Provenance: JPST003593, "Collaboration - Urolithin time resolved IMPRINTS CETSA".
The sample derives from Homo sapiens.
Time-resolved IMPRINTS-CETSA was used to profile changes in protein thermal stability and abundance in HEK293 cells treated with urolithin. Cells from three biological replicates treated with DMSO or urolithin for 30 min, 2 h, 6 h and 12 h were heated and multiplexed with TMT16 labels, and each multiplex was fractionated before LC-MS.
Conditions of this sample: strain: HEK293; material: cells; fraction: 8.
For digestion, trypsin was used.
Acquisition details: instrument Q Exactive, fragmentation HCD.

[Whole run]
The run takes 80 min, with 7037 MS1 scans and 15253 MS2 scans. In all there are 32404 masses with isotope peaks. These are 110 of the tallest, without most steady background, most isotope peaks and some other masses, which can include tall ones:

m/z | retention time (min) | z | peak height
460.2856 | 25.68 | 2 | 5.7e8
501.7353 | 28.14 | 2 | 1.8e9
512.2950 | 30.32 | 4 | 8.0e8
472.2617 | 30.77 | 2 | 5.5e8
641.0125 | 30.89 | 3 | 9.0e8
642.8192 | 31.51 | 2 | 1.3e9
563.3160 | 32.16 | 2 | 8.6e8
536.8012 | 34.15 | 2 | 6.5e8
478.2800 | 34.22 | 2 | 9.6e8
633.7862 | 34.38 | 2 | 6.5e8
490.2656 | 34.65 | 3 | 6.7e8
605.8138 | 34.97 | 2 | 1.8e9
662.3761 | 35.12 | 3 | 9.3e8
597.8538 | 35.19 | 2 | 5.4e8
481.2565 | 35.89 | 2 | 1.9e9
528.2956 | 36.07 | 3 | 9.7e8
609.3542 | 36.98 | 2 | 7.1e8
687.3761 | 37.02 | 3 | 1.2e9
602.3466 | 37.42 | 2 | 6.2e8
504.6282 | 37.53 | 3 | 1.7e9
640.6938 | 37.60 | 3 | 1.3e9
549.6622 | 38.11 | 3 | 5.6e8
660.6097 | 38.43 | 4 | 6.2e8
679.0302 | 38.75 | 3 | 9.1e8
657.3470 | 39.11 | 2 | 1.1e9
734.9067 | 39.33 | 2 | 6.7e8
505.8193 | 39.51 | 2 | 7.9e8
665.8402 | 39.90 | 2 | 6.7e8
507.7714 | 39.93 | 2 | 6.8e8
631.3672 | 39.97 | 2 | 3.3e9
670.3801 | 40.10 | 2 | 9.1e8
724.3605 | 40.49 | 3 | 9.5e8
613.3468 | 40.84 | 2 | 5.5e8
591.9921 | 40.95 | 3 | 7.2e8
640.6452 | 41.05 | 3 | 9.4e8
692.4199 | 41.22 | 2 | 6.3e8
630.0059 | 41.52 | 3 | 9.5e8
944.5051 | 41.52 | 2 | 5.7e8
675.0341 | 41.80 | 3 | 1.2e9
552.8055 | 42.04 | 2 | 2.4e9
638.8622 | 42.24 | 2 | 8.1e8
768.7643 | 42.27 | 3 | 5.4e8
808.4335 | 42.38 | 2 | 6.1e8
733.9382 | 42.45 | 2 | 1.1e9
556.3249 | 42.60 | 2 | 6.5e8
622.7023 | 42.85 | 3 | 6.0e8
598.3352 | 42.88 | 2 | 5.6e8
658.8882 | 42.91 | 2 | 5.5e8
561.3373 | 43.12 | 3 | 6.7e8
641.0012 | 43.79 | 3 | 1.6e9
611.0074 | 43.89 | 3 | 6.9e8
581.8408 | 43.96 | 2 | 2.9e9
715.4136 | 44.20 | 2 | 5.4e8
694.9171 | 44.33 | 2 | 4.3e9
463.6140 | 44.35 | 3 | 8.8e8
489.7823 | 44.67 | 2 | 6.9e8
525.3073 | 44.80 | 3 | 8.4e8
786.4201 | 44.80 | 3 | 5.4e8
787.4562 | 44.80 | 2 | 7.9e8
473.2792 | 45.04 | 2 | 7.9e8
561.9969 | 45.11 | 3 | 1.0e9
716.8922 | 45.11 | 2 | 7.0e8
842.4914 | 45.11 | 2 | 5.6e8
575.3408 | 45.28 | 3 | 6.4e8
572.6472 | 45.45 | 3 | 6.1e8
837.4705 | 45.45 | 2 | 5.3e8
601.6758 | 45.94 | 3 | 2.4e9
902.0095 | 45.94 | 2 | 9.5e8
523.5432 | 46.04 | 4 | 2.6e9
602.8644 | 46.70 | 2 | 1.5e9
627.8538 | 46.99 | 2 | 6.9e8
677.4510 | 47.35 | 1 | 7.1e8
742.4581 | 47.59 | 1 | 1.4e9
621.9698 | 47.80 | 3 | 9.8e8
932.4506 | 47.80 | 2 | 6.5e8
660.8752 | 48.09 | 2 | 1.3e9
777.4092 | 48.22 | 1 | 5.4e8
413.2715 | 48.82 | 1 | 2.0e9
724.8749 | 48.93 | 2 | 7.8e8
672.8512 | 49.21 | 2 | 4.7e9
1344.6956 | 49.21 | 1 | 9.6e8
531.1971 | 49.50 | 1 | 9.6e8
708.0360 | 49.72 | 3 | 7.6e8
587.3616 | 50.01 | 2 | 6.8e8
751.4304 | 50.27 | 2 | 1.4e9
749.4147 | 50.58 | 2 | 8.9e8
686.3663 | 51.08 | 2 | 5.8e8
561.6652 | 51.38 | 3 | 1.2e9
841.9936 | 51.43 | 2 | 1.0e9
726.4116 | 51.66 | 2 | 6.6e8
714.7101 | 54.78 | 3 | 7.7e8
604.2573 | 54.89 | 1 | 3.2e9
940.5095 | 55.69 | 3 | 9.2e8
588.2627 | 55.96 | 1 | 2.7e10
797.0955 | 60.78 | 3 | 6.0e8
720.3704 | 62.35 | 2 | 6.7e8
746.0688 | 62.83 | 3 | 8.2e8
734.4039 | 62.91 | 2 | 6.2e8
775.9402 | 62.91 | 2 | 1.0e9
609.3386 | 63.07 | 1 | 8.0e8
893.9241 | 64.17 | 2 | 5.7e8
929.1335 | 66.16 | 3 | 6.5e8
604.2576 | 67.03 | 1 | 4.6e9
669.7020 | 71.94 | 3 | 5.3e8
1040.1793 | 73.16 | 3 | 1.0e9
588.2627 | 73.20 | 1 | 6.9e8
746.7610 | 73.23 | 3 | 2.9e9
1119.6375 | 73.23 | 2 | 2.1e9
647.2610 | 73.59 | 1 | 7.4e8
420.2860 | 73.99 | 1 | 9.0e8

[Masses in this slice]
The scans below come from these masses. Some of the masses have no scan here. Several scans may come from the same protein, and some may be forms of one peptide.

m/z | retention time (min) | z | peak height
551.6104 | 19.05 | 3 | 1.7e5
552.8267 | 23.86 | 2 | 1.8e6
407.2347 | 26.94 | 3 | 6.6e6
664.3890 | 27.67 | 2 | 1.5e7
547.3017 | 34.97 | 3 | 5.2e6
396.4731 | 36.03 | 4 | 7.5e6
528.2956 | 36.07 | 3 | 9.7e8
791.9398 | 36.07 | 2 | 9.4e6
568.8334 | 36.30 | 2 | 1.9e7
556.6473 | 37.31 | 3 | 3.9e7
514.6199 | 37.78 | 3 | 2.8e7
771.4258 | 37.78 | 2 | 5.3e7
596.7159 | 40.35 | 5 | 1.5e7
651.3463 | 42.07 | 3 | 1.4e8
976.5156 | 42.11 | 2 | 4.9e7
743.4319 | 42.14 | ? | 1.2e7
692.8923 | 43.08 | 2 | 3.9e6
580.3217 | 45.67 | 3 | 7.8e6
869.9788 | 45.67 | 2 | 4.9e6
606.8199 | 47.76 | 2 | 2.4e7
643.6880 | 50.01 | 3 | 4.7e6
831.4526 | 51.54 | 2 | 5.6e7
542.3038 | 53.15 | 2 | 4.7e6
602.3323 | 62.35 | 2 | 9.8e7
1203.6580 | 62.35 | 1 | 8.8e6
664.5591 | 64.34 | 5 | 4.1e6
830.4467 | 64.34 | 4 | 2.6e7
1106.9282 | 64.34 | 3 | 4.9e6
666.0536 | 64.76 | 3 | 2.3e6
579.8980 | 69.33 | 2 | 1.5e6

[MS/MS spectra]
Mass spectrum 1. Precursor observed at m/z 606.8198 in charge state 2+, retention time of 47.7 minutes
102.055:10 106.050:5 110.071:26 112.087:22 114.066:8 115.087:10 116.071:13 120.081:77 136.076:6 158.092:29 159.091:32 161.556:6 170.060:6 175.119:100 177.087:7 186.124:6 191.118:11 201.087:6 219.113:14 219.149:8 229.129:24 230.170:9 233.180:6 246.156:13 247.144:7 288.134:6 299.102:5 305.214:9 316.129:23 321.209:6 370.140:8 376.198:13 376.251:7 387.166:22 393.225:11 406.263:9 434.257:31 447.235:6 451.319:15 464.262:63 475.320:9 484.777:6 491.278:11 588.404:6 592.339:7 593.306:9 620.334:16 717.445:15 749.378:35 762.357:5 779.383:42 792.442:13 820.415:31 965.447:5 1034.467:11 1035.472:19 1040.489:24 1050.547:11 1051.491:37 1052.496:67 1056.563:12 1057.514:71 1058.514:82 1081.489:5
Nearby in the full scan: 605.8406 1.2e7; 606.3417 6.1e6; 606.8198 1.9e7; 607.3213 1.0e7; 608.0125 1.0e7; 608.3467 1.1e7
Fragment ions: 175.119 y1 +R, 246.156 y2 +A, 393.225 y3 +F, 464.262 y4 +A, 593.306 y5 +E, 779.383 y6 +W, 434.257 b1 +[TMTpro]-E, 620.334 b2 +W, 749.378 b3 +E, 820.415 b4 +A, 158.092 y1-NH3, 229.129 y2-NH3, 376.198 y3-NH3, 447.235 y4-NH3, 762.357 y6-NH3, 406.263 a1, 592.339 a2, 191.118 internal AF-CO, 201.087 internal EA, 219.113 internal AF, 288.134 internal WE-CO, 316.129 internal WE, 387.166 internal WEA, 102.055 imm E, 112.087 imm R-NH3, 120.081 imm F, 159.091 imm W, 305.214 whole tag
Proposed peptide: [TMTpro]-EWEAFAR 99%

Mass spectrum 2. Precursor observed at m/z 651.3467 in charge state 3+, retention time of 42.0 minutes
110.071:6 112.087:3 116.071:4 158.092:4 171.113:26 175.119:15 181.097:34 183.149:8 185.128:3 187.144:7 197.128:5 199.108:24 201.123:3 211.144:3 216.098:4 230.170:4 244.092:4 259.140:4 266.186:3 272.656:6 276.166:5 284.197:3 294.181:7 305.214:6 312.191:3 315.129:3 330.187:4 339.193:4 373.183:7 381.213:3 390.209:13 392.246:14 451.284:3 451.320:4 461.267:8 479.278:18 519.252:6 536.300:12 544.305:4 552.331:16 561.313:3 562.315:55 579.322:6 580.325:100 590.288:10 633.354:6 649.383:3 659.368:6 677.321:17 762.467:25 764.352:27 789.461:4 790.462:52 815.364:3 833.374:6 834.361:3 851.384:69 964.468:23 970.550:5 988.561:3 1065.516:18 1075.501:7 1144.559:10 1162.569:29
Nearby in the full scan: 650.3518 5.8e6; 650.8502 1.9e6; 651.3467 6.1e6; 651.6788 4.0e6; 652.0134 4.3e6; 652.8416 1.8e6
Fragment ions: 175.119 y1 +R, 276.166 y2 +T, 390.209 y3 +N, 519.252 y4 +E, 590.288 y5 +A, 677.321 y6 +S, 764.352 y7 +S, 851.384 y8 +S, 964.468 y9 +I, 1065.516 y10 +T, 1162.569 y11 +P, 392.246 b1 +[TMTpro]-S, 479.278 b2 +S, 580.325 b3 +T, 790.462 b5 +PL, 988.561 b7 +PT, 158.092 y1-NH3, 259.140 y2-NH3, 373.183 y3-NH3, 833.374 y8-H2O, 834.361 y8-NH3, 1144.559 y11-H2O, 461.267 b2-H2O, 562.315 b3-H2O, 659.368 b4-H2O, 970.550 b7-H2O, 451.284 a2, 552.331 a3, 762.467 a5, 171.113 internal TP-CO, 181.097 internal TP-H2O, 183.149 internal PL-CO, 199.108 internal TP, 201.123 internal IS, 211.144 internal PL, 216.098 internal NT, 244.092 internal EN, 294.181 internal TPL-H2O, 312.191 internal TPL, 315.129 internal AEN, 112.087 imm R-NH3, 305.214 whole tag
Proposed peptide: [TMTpro]-SSTPLPTISSSAENTR 99%

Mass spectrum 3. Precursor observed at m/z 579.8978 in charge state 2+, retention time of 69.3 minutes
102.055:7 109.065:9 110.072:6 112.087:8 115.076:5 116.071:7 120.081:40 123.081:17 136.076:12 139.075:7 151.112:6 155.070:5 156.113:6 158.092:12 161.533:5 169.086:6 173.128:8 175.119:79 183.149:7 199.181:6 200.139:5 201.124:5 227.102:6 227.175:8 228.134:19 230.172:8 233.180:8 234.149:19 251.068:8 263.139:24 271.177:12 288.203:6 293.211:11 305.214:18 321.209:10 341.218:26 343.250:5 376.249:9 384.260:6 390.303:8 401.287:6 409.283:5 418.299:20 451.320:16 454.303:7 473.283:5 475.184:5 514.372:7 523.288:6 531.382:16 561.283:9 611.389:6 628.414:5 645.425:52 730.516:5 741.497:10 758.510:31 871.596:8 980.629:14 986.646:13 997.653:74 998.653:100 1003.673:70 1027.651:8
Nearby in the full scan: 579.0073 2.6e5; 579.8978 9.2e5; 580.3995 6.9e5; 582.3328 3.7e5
Fragment ions: 175.119 y1 +R, 288.203 y2 +I, 401.287 y3 +L, 514.372 y4 +I, 628.414 y5 +N, 741.497 y6 +L, 418.299 b1 +[TMTpro]-L, 531.382 b2 +L, 645.425 b3 +N, 758.510 b4 +I, 871.596 b5 +L, 158.092 y1-NH3, 271.177 y2-NH3, 384.260 y3-NH3, 611.389 y5-NH3, 390.303 a1, 730.516 a4, 341.218 internal LNI, 454.303 internal LNIL, 112.087 imm R-NH3, 305.214 whole tag
Proposed peptide: [TMTpro]-LLNILIR 25% / [TMTpro]-LNLILIR 25% / [TMTpro]-LNLLLLR 25%

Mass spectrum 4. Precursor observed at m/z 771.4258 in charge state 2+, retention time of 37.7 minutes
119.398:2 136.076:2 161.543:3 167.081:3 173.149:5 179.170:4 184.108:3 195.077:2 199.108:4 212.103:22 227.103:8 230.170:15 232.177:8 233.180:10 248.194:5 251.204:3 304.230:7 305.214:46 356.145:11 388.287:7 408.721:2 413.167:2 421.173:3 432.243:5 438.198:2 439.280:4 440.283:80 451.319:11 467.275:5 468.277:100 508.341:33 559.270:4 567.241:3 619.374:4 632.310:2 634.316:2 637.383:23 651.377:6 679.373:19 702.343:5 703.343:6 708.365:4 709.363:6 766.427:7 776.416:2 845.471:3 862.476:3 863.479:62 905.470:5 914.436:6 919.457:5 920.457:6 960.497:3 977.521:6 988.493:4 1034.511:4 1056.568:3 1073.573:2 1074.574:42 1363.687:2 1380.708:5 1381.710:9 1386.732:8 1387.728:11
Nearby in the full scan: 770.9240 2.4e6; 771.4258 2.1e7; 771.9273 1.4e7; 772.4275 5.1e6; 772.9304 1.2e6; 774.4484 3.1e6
Fragment ions: 451.319 y1 +K[TMTpro], 508.341 y2 +G, 637.383 y3 +E, 766.427 y4 +E, 863.479 y5 +P, 432.243 y5 2+, 977.521 y6 +N, 1074.574 y7 +P, 468.277 b1 +[TMTpro]-Y, 679.373 b3 +PN, 905.470 b5 +PE, 1034.511 b6 +E, 619.374 y3-H2O, 845.471 y5-H2O, 960.497 y6-NH3, 1056.568 y7-H2O, 440.283 a1, 651.377 a3, 184.108 internal PN-CO, 199.108 internal PE-CO, 212.103 internal PN, 227.103 internal PE, 356.145 internal PEE, 413.167 internal PEEG, 438.198 internal PNPE, 567.241 internal PNPEE, 136.076 imm Y, 305.214 whole tag
Proposed peptide: [TMTpro]-YPNPEEGK[TMTpro] 99%

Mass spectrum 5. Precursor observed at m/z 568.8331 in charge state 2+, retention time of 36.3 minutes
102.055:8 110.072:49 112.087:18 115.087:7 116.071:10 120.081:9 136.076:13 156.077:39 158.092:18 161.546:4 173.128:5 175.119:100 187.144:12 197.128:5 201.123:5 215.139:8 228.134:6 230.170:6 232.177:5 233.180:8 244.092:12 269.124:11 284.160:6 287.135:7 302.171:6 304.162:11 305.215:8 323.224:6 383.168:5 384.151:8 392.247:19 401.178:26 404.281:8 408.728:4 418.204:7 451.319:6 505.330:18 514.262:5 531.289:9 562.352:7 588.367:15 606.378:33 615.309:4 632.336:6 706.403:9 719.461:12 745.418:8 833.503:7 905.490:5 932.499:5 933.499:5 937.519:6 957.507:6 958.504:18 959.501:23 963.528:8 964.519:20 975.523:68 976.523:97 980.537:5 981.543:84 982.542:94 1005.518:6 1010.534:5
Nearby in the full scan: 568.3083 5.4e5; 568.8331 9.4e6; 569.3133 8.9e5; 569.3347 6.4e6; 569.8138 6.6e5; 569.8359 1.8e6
Fragment ions: 175.119 y1 +R, 304.162 y2 +E, 418.204 y3 +N, 531.289 y4 +L, 632.336 y5 +T, 745.418 y6 +L, 392.247 b1 +[TMTpro]-S, 505.330 b2 +L, 606.378 b3 +T, 719.461 b4 +L, 833.503 b5 +N, 158.092 y1-NH3, 287.135 y2-NH3, 401.178 y3-NH3, 514.262 y4-NH3, 615.309 y5-NH3, 588.367 b3-H2O, 102.055 imm E, 112.087 imm R-NH3, 305.215 whole tag
Proposed peptide: [TMTpro]-SLTLNER 99%

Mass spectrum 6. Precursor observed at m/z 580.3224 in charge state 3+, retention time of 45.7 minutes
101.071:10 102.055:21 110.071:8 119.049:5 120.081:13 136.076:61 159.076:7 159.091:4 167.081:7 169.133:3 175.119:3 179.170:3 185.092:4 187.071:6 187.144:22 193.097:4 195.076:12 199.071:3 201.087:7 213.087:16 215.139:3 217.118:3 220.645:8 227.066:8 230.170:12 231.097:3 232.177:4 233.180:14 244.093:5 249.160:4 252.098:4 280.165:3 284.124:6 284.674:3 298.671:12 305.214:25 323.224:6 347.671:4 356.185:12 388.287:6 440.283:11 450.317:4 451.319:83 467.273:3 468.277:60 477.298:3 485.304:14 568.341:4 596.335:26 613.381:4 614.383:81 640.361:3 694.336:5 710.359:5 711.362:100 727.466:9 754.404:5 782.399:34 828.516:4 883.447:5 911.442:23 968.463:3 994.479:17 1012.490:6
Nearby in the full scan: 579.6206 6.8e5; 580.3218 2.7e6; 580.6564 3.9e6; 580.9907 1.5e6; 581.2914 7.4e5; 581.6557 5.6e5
Fragment ions: 451.319 y1 +K[TMTpro], 614.383 y2 +Y, 727.466 y3 +L, 828.516 y4 +T, 468.277 b1 +[TMTpro]-Y, 596.335 b2 +Q, 711.362 b3 +D, 782.399 b4 +A, 911.442 b5 +E, 1012.490 b6 +T, 694.336 b3-NH3, 994.479 b6-H2O, 440.283 a1, 568.341 a2, 754.404 a4, 883.447 a5, 159.076 internal DA-CO, 187.071 internal DA, 187.144 internal TL-CO, 201.087 internal AE, 213.087 internal ET-H2O, 215.139 internal TL, 231.097 internal ET, 244.093 internal QD, 101.071 imm Q, 102.055 imm E, 136.076 imm Y, 305.214 whole tag
Proposed peptide: [TMTpro]-YQDAETLYK[TMTpro] 99%

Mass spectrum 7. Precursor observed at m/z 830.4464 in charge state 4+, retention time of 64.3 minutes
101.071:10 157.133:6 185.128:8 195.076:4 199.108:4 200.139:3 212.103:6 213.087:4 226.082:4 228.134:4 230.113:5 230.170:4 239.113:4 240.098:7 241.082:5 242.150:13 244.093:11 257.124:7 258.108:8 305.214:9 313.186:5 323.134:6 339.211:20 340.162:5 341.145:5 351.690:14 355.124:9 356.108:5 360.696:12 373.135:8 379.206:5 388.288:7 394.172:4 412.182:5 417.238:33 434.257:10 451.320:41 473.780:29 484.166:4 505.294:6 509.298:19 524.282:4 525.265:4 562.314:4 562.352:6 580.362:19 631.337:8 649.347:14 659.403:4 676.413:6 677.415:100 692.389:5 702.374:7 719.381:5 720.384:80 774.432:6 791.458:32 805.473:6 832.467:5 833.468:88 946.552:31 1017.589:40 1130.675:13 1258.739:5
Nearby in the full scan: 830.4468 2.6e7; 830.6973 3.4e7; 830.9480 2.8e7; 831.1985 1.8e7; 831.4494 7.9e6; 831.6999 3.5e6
Fragment ions: 451.320 y1 +K[TMTpro], 580.362 y2 +E, 677.415 y3 +P, 339.211 y3 2+, 791.458 y4 +N, 434.257 b1 +[TMTpro]-E, 505.294 b2 +A, 562.314 b3 +G, 649.347 b4 +S, 720.384 b5 +A, 833.468 b6 +L, 946.552 b7 +L, 1017.589 b8 +A, 1130.675 b9 +L, 1258.739 b10 +Q, 562.352 y2-H2O, 659.403 y3-H2O, 774.432 y4-NH3, 631.337 b4-H2O, 702.374 b5-H2O, 692.389 a5, 805.473 a6, 157.133 internal AL-CO, 185.128 internal AL, 200.139 internal NI-CO, 212.103 internal NP, 228.134 internal NI, 230.113 internal QT, 240.098 internal QE-H2O, 242.150 internal LQ, 244.093 internal DQ, 257.124 internal QQ, 258.108 internal QE, 313.186 internal ALQ, 323.134 internal NPE-H2O, 341.145 internal NPE, 355.124 internal QED-H2O, 373.135 internal QED, 101.071 imm Q, 305.214 whole tag
Proposed peptide: [TMTpro]-EAGSALLALQQTALQEDQENINPEK[TMTpro] 99%

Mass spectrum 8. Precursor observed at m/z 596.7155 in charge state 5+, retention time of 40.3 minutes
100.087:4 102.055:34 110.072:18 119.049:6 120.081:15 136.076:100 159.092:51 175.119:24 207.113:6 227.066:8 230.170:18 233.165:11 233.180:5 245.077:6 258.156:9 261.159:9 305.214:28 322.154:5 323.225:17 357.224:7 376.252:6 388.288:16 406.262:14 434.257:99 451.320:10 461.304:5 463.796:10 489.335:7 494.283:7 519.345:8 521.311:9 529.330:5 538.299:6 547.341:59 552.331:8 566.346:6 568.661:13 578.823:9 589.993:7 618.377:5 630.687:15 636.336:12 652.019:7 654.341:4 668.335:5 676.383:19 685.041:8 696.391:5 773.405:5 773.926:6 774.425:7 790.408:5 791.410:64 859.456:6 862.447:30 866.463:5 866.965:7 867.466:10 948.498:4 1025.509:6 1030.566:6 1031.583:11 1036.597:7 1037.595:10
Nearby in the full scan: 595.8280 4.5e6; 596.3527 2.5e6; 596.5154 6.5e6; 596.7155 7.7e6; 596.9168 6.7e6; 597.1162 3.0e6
Fragment ions: 175.119 y1 +R, 322.154 y2 +M[Oxidation], 668.335 y8 2+, 589.993 y9 3+ +K[TMTpro], 652.019 y10 3+ +W, 434.257 b1 +[TMTpro]-E, 547.341 b2 +L, 676.383 b3 +E, 791.410 b4 +D, 862.447 b5 +A, 1025.509 b6 +Y, 258.156 y2-CH4SO, 357.224 y3-CH4SO, 494.283 y4-CH4SO, 636.336 y8-CH4SO 2+, 529.330 b2-H2O, 773.405 b4-H2O, 406.262 a1, 519.345 a2, 227.066 internal ED-H2O, 245.077 internal ED, 102.055 imm E, 110.072 imm H, 136.076 imm Y, 159.092 imm W, 305.214 whole tag
Proposed peptide: [TMTpro]-ELEDAYWK[TMTpro]DDDK[TMTpro]HVM[Oxidation]R via the M+1 peak 99%

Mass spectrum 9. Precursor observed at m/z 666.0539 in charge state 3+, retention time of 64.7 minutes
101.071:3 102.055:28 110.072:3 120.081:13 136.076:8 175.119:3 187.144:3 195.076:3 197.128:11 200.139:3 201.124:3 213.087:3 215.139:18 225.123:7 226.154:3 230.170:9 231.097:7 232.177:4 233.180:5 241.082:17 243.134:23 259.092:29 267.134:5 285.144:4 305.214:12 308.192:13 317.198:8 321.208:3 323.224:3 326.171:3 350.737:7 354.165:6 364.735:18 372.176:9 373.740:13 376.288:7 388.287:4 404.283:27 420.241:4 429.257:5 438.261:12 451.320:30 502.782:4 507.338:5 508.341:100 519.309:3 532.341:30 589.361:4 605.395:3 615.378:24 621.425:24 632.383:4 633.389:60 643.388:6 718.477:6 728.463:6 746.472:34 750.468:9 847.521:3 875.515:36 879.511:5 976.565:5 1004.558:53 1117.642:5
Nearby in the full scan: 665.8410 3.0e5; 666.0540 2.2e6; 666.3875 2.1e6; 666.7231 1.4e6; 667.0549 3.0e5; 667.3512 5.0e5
Fragment ions: 451.320 y1 +K[TMTpro], 508.341 y2 +G, 621.425 y3 +L, 750.468 y4 +E, 879.511 y5 +E, 404.283 b1 +[TMTpro]-V, 532.341 b2 +Q, 633.389 b3 +T, 746.472 b4 +L, 875.515 b5 +E, 1004.558 b6 +E, 1117.642 b7 +L, 615.378 b3-H2O, 728.463 b4-H2O, 376.288 a1, 605.395 a3, 718.477 a4, 847.521 a5, 976.565 a6, 187.144 internal TL-CO, 197.128 internal TL-H2O, 215.139 internal TL, 225.123 internal LE-H2O, 231.097 internal EE-CO, 241.082 internal EE-H2O, 243.134 internal LE, 259.092 internal EE, 354.165 internal LEE-H2O, 372.176 internal LEE, 101.071 imm Q, 102.055 imm E, 305.214 whole tag
Proposed peptide: [TMTpro]-VQTLEELEELGK[TMTpro] 99%

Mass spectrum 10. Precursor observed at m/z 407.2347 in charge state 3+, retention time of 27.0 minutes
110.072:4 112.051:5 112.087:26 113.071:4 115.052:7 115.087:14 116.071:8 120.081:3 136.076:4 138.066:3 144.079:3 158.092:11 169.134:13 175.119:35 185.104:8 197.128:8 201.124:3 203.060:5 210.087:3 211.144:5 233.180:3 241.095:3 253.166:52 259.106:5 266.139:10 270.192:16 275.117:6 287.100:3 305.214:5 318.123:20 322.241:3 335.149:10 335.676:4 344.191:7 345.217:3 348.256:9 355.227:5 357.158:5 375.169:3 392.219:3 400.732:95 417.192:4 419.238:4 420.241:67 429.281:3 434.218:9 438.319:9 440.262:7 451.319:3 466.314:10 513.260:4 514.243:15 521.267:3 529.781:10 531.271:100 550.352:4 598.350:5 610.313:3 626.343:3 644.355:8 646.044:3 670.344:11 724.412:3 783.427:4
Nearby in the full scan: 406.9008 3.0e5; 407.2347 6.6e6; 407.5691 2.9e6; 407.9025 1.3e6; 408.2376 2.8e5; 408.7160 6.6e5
Fragment ions: 175.119 y1 +R, 335.149 y2 +C[Carbamidomethyl], 434.218 y3 +V, 531.271 y4 +P, 266.139 y4 2+, 344.191 y5 2+ +R, 400.732 y6 2+ +I, 420.241 b1 +[TMTpro]-D, 345.217 b3 2+ +IR, 158.092 y1-NH3, 318.123 y2-NH3, 417.192 y3-NH3, 513.260 y4-H2O, 514.243 y4-NH3, 670.344 y5-NH3, 335.676 y5-NH3 2+, 783.427 y6-NH3, 392.219 y6-NH3 2+, 169.134 internal PV-CO, 197.128 internal PV, 270.192 internal IR, 357.158 internal PVC[Carbamidomethyl], 466.314 internal IRPV, 112.087 imm R-NH3, 305.214 whole tag
Proposed peptide: [TMTpro]-DIRPVC[Carbamidomethyl]R 99%

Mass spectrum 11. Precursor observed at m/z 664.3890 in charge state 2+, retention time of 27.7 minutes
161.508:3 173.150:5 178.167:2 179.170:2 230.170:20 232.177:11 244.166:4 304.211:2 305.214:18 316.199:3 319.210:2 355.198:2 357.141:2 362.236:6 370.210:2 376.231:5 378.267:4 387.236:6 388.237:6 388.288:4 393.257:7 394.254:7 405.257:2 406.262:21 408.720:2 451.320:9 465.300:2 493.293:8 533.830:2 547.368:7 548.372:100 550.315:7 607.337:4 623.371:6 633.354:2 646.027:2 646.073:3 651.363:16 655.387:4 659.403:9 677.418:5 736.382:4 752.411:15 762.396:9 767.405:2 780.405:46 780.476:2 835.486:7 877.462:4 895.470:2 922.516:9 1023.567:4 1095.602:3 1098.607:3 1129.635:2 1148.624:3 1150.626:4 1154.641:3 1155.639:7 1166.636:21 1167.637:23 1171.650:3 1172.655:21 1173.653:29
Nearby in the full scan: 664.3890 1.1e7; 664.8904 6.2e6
Fragment ions: 451.320 y1 +K[TMTpro], 548.372 y2 +P, 677.418 y3 +E, 835.486 y5 +GT, 922.516 y6 +S, 406.262 b1 +[TMTpro]-T, 493.293 b2 +S, 550.315 b3 +G, 651.363 b4 +T, 780.405 b5 +E, 877.462 b6 +P, 659.403 y3-H2O, 633.354 b4-H2O, 762.396 b5-H2O, 378.267 a1, 465.300 a2, 623.371 a4, 752.411 a5, 655.387 precursor-H2O 2+, 305.214 whole tag
Proposed peptide: [TMTpro]-TSGTEPK[TMTpro] 99%

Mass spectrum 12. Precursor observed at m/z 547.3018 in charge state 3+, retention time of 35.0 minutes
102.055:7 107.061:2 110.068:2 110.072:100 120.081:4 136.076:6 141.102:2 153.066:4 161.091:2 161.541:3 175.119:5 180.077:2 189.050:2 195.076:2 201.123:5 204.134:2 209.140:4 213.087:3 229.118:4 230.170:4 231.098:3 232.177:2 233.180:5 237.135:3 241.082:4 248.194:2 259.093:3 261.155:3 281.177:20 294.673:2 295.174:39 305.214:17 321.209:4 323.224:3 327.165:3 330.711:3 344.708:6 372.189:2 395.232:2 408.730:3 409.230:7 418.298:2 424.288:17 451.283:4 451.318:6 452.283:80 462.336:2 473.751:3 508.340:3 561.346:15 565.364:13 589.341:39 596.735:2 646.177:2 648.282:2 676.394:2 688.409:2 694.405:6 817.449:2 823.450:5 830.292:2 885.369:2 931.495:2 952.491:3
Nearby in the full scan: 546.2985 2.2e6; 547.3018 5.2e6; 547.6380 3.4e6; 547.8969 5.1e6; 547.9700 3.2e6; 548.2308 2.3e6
Fragment ions: 451.318 y1 +K[TMTpro], 508.340 y2 +G, 694.405 y3 +E[Carbamidomethyl], 823.450 y4 +E, 952.491 y5 +E, 452.283 b1 +[TMTpro]-F, 589.341 b2 +H, 295.174 b2 2+, 688.409 b3 +V, 344.708 b3 2+, 817.449 b4 +E, 409.230 b4 2+, 473.751 b5 2+ +E, 676.394 y3-H2O, 424.288 a1, 561.346 a2, 201.123 internal VE-CO, 209.140 internal HV-CO, 229.118 internal VE, 231.098 internal EE-CO, 237.135 internal HV, 241.082 internal EE-H2O, 259.093 internal EE, 102.055 imm E, 110.072 imm H, 120.081 imm F, 305.214 whole tag
Proposed peptide: [TMTpro]-FHVEEE[Carbamidomethyl]GK[TMTpro] 55%

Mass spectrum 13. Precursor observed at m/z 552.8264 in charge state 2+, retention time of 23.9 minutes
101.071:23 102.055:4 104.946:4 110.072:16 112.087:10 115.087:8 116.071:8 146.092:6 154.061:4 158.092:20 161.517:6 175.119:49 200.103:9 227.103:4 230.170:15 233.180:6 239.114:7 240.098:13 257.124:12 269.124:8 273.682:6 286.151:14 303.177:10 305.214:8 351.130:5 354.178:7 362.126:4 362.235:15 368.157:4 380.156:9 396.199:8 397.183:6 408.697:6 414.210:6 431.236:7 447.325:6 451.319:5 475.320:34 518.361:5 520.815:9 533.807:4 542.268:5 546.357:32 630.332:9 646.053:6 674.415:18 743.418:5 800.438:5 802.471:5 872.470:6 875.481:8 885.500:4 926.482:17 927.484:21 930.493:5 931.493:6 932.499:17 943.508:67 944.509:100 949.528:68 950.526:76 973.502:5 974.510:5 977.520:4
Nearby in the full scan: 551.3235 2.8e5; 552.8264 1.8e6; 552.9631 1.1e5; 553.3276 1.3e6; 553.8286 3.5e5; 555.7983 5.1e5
Fragment ions: 175.119 y1 +R, 303.177 y2 +Q, 431.236 y3 +Q, 630.332 y5 +AQ, 743.418 y6 +L, 362.235 b1 +[TMTpro]-G, 475.320 b2 +L, 546.357 b3 +A, 674.415 b4 +Q, 802.471 b5 +Q, 158.092 y1-NH3, 286.151 y2-NH3, 414.210 y3-NH3, 542.268 y4-NH3, 447.325 a2, 518.361 a3, 101.071 imm Q, 112.087 imm R-NH3, 305.214 whole tag
Proposed peptide: [TMTpro]-GLAQQQR 99%

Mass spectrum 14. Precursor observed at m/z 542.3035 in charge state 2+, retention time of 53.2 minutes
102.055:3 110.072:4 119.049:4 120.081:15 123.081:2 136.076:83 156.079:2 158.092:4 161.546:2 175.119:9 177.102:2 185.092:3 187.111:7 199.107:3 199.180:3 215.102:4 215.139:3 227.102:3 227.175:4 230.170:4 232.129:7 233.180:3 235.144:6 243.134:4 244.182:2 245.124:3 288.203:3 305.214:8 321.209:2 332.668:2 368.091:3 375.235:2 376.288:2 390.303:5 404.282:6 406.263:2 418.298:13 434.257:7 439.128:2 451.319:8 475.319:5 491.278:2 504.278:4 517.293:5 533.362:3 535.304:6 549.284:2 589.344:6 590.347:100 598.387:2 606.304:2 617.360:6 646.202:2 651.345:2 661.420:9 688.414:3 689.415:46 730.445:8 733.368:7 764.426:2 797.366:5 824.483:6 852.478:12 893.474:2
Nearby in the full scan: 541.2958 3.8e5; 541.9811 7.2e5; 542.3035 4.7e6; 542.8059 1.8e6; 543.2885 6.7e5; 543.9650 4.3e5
Fragment ions: 232.129 y2 +VN, 418.298 b1 +[TMTpro]-L, 475.319 b2 +G, 590.347 b3 +D, 689.415 b4 +V, 852.478 b5 +Y, 215.102 y2-NH3, 390.303 a1, 661.420 a4, 824.483 a5, 136.076 imm Y, 305.214 whole tag
Proposed peptide: [TMTpro]-LGDVYVN 80%

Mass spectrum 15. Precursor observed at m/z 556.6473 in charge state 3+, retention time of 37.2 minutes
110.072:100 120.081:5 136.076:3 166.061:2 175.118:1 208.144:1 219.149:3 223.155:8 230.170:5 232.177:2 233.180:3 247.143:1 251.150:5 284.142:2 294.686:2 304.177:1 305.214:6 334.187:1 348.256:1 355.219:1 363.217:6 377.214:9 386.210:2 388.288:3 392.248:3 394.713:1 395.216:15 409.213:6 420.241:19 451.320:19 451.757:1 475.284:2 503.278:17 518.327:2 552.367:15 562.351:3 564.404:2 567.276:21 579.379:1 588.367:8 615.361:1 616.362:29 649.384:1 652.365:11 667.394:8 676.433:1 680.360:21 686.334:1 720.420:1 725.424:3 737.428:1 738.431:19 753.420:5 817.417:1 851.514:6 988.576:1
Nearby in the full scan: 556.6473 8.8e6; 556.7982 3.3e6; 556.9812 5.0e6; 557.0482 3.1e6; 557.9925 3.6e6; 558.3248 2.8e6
Fragment ions: 451.320 y1 +K[TMTpro], 552.367 y2 +T, 667.394 y3 +D, 738.431 y4 +A, 851.514 y5 +I, 988.576 y6 +H, 420.241 b1 +[TMTpro]-D, 567.276 b2 +M[Oxidation], 680.360 b3 +I, 817.417 b4 +H, 409.213 b4 2+, 649.384 y3-H2O, 720.420 y4-H2O, 503.278 b2-CH4SO, 616.362 b3-CH4SO, 753.420 b4-CH4SO, 392.248 a1, 652.365 a3, 223.155 internal IH-CO, 251.150 internal IH, 110.072 imm H, 305.214 whole tag
Proposed peptide: [TMTpro]-DM[Oxidation]IHIADTK[TMTpro] 99%

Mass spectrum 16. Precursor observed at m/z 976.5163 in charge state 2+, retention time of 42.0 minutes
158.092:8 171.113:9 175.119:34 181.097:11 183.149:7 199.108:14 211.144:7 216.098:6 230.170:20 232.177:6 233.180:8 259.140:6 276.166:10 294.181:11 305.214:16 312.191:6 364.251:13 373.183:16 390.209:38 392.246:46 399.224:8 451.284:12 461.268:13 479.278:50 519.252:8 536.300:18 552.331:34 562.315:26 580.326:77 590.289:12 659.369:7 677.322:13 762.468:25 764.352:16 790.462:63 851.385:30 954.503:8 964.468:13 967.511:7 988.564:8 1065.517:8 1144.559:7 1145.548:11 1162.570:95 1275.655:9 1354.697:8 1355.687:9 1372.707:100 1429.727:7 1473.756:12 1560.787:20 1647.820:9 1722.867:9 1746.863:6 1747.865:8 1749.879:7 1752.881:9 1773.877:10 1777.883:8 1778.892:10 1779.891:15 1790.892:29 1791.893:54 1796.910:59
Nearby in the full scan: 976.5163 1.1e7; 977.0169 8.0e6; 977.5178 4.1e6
The same neutral mass as scan 2, at another charge and at about the same time. Recurring here: that scan's y4, y5, y6, y7, y8, y9, y10 and y11.
Fragment ions: 175.119 y1 +R, 276.166 y2 +T, 390.209 y3 +N, 519.252 y4 +E, 590.289 y5 +A, 677.322 y6 +S, 764.352 y7 +S, 851.385 y8 +S, 964.468 y9 +I, 1065.517 y10 +T, 1162.570 y11 +P, 1275.655 y12 +L, 1372.707 y13 +P, 1473.756 y14 +T, 1560.787 y15 +S, 392.246 b1 +[TMTpro]-S, 479.278 b2 +S, 580.326 b3 +T, 790.462 b5 +PL, 988.564 b7 +PT, 158.092 y1-NH3, 259.140 y2-NH3, 373.183 y3-NH3, 1144.559 y11-H2O, 1145.548 y11-NH3, 1354.697 y13-H2O, 1355.687 y13-NH3, 461.268 b2-H2O, 562.315 b3-H2O, 659.369 b4-H2O, 364.251 a1, 451.284 a2, 552.331 a3, 762.468 a5, 967.511 precursor-H2O 2+, 171.113 internal TP-CO, 181.097 internal TP-H2O, 183.149 internal PL-CO, 199.108 internal TP, 211.144 internal PL, 216.098 internal NT, 294.181 internal TPL-H2O, 312.191 internal TPL, 399.224 internal STPL, 305.214 whole tag
Proposed peptide: [TMTpro]-SSTPLPTISSSAENTR 99%

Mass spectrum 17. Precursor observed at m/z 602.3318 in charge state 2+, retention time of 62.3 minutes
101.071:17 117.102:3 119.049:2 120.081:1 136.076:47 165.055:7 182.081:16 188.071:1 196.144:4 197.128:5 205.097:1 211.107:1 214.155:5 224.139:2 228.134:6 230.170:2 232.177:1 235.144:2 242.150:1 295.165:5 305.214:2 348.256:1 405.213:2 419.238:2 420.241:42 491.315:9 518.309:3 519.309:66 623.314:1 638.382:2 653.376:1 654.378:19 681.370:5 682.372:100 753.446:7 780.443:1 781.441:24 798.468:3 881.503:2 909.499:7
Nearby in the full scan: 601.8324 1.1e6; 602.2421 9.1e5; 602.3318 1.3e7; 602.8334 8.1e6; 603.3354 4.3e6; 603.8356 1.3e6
Fragment ions: 182.081 y1 +Y, 295.165 y2 +L, 420.241 b1 +[TMTpro]-D, 519.309 b2 +V, 682.372 b3 +Y, 781.441 b4 +V, 909.499 b5 +Q, 405.213 y3-H2O, 491.315 a2, 654.378 a3, 753.446 a4, 881.503 a5, 214.155 internal QL-CO, 228.134 internal VQ, 242.150 internal QL, 101.071 imm Q, 136.076 imm Y, 305.214 whole tag
Proposed peptide: [TMTpro]-DVYVQLY 99%

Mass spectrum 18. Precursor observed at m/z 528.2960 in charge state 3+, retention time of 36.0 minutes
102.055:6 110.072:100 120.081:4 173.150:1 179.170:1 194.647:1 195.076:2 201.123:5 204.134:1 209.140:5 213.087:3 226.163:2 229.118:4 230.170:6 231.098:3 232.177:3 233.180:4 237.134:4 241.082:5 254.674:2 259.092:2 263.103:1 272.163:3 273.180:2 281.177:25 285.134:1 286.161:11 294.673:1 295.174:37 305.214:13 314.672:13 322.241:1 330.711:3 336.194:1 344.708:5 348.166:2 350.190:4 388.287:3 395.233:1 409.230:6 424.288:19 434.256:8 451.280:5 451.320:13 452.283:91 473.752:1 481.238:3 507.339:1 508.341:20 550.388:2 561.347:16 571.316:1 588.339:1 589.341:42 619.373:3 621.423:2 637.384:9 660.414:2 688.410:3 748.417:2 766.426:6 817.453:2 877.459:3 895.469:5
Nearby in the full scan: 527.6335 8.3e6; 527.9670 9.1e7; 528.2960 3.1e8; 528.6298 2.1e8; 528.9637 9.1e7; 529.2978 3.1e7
Fragment ions: 451.320 y1 +K[TMTpro], 226.163 y1 2+, 508.341 y2 +G, 254.674 y2 2+, 637.384 y3 +E, 766.426 y4 +E, 895.469 y5 +E, 452.283 b1 +[TMTpro]-F, 589.341 b2 +H, 295.174 b2 2+, 688.410 b3 +V, 344.708 b3 2+, 817.453 b4 +E, 409.230 b4 2+, 473.752 b5 2+ +E, 619.373 y3-H2O, 748.417 y4-H2O, 877.459 y5-H2O, 424.288 a1, 561.347 a2, 660.414 a3, 201.123 internal VE-CO, 209.140 internal HV-CO, 229.118 internal VE, 231.098 internal EE-CO, 237.134 internal HV, 241.082 internal EE-H2O, 259.092 internal EE, 102.055 imm E, 110.072 imm H, 120.081 imm F, 305.214 whole tag
Proposed peptide: [TMTpro]-FHVEEEGK[TMTpro] 99%

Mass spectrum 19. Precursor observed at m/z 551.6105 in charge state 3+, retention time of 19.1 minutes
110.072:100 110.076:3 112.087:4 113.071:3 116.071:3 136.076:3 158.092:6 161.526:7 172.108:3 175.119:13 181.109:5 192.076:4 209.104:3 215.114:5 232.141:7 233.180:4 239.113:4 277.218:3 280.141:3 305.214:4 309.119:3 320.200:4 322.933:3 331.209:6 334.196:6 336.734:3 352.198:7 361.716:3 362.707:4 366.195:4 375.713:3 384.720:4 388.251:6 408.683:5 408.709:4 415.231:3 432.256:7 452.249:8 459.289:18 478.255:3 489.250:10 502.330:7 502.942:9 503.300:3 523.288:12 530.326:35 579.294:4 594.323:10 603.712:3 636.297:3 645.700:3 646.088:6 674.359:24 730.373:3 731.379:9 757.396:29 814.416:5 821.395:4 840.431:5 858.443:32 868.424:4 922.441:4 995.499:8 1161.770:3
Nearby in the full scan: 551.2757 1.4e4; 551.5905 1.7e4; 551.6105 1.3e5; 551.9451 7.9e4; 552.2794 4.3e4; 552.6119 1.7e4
Fragment ions: 175.119 y1 +R, 232.141 y2 +G, 331.209 y3 +V, 432.256 y4 +T, 674.359 y7 +GNA, 821.395 y8 +M[Oxidation], 922.441 y9 +T, 452.249 b1 +[TMTpro]-M[Oxidation], 523.288 b2 +A, 594.323 b3 +A, 731.379 b4 +H, 366.195 b4 2+, 158.092 y1-NH3, 215.114 y2-NH3, 415.231 y4-NH3, 757.396 y8-CH4SO, 858.443 y9-CH4SO, 995.499 y10-CH4SO, 459.289 b2-CH4SO, 530.326 b3-CH4SO, 814.416 b5-H2O, 181.109 internal AH-CO, 209.104 internal AH, 239.113 internal HT, 280.141 internal AAH, 110.072 imm H, 112.087 imm R-NH3, 305.214 whole tag
Proposed peptide: [TMTpro]-M[Oxidation]AAHTM[Oxidation]GNATVGR 99%

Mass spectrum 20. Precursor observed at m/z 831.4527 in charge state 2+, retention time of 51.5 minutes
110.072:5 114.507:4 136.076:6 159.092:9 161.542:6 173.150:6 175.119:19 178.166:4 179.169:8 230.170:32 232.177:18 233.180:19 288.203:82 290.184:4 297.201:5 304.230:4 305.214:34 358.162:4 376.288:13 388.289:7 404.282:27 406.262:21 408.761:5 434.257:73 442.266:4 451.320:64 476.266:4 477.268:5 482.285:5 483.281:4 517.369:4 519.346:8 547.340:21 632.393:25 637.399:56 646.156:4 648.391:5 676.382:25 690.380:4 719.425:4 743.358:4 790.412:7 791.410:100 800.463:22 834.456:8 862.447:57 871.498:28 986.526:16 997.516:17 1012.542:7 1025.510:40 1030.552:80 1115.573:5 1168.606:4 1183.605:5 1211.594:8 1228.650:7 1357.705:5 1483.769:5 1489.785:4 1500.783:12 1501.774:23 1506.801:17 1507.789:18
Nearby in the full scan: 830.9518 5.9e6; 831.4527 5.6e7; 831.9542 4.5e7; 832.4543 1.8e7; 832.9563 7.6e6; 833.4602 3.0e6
Fragment ions: 451.320 y1 +K[TMTpro], 637.399 y2 +W, 800.463 y3 +Y, 871.498 y4 +A, 986.526 y5 +D, 1115.573 y6 +E, 1228.650 y7 +L, 434.257 b1 +[TMTpro]-E, 547.340 b2 +L, 676.382 b3 +E, 791.410 b4 +D, 862.447 b5 +A, 1025.510 b6 +Y, 1211.594 b7 +W, 406.262 a1, 519.346 a2, 648.391 a3, 834.456 a5, 997.516 a6, 358.162 internal LED, 136.076 imm Y, 159.092 imm W, 305.214 whole tag
Proposed peptide: [TMTpro]-ELEDAYWK[TMTpro] 99%

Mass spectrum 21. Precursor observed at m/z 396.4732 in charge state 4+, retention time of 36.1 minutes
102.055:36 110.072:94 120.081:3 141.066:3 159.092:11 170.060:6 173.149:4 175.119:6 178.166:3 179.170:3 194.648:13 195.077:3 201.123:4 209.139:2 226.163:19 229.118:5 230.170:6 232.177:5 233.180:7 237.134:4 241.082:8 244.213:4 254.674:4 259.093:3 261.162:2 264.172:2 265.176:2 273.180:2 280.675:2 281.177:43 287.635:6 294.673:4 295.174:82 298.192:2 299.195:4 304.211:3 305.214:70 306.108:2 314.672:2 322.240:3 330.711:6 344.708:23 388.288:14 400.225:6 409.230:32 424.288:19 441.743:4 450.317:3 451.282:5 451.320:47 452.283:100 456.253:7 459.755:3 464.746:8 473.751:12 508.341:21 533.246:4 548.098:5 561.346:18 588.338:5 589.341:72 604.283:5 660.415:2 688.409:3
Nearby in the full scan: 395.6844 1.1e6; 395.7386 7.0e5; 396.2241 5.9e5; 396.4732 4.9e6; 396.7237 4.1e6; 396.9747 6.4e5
The same neutral mass as scan 18, in a different charge state and at about the same time. Recurring here: that scan's b3, b3 2+, b4 2+, b5 2+, y1, y1 2+, y2 and y2 2+.
Fragment ions: 451.320 y1 +K[TMTpro], 226.163 y1 2+, 508.341 y2 +G, 254.674 y2 2+, 452.283 b1 +[TMTpro]-F, 589.341 b2 +H, 295.174 b2 2+, 688.409 b3 +V, 344.708 b3 2+, 409.230 b4 2+ +E, 473.751 b5 2+ +E, 400.225 b4-H2O 2+, 464.746 b5-H2O 2+, 424.288 a1, 561.346 a2, 660.415 a3, 201.123 internal VE-CO, 209.139 internal HV-CO, 229.118 internal VE, 237.134 internal HV, 241.082 internal EE-H2O, 259.093 internal EE, 102.055 imm E, 110.072 imm H, 120.081 imm F, 305.214 whole tag
Proposed peptide: [TMTpro]-FHVEEEGK[TMTpro] 99%

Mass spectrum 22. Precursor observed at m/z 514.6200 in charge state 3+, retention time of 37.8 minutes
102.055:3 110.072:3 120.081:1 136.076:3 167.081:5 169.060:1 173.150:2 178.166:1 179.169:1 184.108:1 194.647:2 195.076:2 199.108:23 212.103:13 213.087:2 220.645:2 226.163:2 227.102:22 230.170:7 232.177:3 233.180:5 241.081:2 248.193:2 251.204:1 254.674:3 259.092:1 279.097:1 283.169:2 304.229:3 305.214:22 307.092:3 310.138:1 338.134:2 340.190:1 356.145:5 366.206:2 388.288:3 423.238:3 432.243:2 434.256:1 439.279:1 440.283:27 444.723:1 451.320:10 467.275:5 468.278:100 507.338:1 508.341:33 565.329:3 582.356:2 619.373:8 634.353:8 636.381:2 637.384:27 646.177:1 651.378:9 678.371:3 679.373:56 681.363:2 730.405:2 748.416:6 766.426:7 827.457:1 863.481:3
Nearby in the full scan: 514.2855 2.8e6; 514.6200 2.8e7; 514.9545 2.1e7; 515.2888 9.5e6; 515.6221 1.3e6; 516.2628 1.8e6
Same neutral mass as scan 4, in a different charge state and at about the same time. The peaks in common include that scan's b1, b3, y1, y2, y3, y4, y5 and y5 2+.
Fragment ions: 451.320 y1 +K[TMTpro], 226.163 y1 2+, 508.341 y2 +G, 254.674 y2 2+, 637.384 y3 +E, 766.426 y4 +E, 863.481 y5 +P, 432.243 y5 2+, 468.278 b1 +[TMTpro]-Y, 565.329 b2 +P, 679.373 b3 +N, 619.373 y3-H2O, 748.416 y4-H2O, 423.238 y5-H2O 2+, 440.283 a1, 651.378 a3, 184.108 internal PN-CO, 199.108 internal PE-CO, 212.103 internal PN, 227.102 internal PE, 241.081 internal EE-H2O, 259.092 internal EE, 338.134 internal PEE-H2O, 356.145 internal PEE, 102.055 imm E, 136.076 imm Y, 305.214 whole tag
Proposed peptide: [TMTpro]-YPNPEEGK[TMTpro] 99%

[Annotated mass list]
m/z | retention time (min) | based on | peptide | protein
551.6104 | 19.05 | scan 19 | [TMTpro]-M[Oxidation]AAHTM[Oxidation]GNATVGR | TMPO
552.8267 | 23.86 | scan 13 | [TMTpro]-GLAQQQR | CCNA2
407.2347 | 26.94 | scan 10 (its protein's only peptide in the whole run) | [TMTpro]-DIRPVC[Carbamidomethyl]R | DDX39A (rests on one peptide)
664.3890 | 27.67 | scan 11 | [TMTpro]-TSGTEPK[TMTpro] | PGM2 (or a close relative)
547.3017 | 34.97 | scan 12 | [TMTpro]-FHVEEE[Carbamidomethyl]GK[TMTpro] (uncertain) | PGK1 (or a close relative), if the peptide is right
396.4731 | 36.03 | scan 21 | [TMTpro]-FHVEEEGK[TMTpro] | PGK1 (or a close relative)
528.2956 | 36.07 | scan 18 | [TMTpro]-FHVEEEGK[TMTpro] | PGK1 (or a close relative)
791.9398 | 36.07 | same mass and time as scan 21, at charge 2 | [TMTpro]-FHVEEEGK[TMTpro] | PGK1 (or a close relative)
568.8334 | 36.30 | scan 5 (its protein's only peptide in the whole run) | [TMTpro]-SLTLNER | ASAH1 (rests on one peptide)
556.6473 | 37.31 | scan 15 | [TMTpro]-DM[Oxidation]IHIADTK[TMTpro] | EIF3L
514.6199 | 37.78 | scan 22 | [TMTpro]-YPNPEEGK[TMTpro] | PGM2
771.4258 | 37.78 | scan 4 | [TMTpro]-YPNPEEGK[TMTpro] | PGM2
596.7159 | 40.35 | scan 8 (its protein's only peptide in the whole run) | [TMTpro]-ELEDAYWK[TMTpro]DDDK[TMTpro]HVM[Oxidation]R via the M+1 peak | CCDC124 (rests on one peptide)
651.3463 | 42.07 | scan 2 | [TMTpro]-SSTPLPTISSSAENTR | TMPO
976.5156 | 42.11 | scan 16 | [TMTpro]-SSTPLPTISSSAENTR | TMPO
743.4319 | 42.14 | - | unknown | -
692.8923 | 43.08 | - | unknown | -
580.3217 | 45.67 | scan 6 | [TMTpro]-YQDAETLYK[TMTpro] | KLC2
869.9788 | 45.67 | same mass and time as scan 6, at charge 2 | [TMTpro]-YQDAETLYK[TMTpro] | KLC2
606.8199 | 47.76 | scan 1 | [TMTpro]-EWEAFAR | PGK1
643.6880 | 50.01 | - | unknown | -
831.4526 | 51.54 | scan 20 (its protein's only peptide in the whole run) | [TMTpro]-ELEDAYWK[TMTpro] | CCDC124 (rests on one peptide)
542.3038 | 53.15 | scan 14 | [TMTpro]-LGDVYVN (uncertain) | PGK1 (or a close relative), if the peptide is right
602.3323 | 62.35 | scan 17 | [TMTpro]-DVYVQLY | TMPO
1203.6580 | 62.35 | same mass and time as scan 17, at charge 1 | [TMTpro]-DVYVQLY | TMPO
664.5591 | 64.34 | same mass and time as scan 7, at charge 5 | [TMTpro]-EAGSALLALQQTALQEDQENINPEK[TMTpro] | CCNA2
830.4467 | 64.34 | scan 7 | [TMTpro]-EAGSALLALQQTALQEDQENINPEK[TMTpro] | CCNA2
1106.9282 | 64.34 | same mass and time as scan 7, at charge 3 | [TMTpro]-EAGSALLALQQTALQEDQENINPEK[TMTpro] | CCNA2
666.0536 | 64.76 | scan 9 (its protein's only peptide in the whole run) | [TMTpro]-VQTLEELEELGK[TMTpro] | UTP14A (or a close relative) (rests on one peptide)
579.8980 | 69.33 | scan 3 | [TMTpro]-LLNILIR (only a guess) | -

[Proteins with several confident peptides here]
- Scans 1, 18 and 21: 2 peptides of Phosphoglycerate kinase 1 (PGK1, P00558). These scans cover residues 124-131 and 344-350 of its 417 residues. 1 of the peptides could also come from a close relative. Scans 12 and 14 may belong here too.
- Scans 2, 16, 17 and 19: 3 peptides of Lamina-associated polypeptide 2, isoform alpha (TMPO, P42166). These scans cover residues 35-41, 158-173 and 638-650 of its 694 residues.
- Scans 4, 11 and 22: 2 peptides of Phosphopentomutase (PGM2, Q96G03). These scans cover residues 293-300 and 559-565 of its 612 residues. 1 of the peptides could also come from a close relative.
- Scans 7 and 13: 2 peptides of Cyclin-A2 (CCNA2, P20248). These scans cover residues 13-37 and 60-66 of its 432 residues.
- Scans 8 and 20: 2 peptides of Coiled-coil domain-containing protein 124 (CCDC124, Q96CT7). These scans cover residues 33-48 of its 223 residues.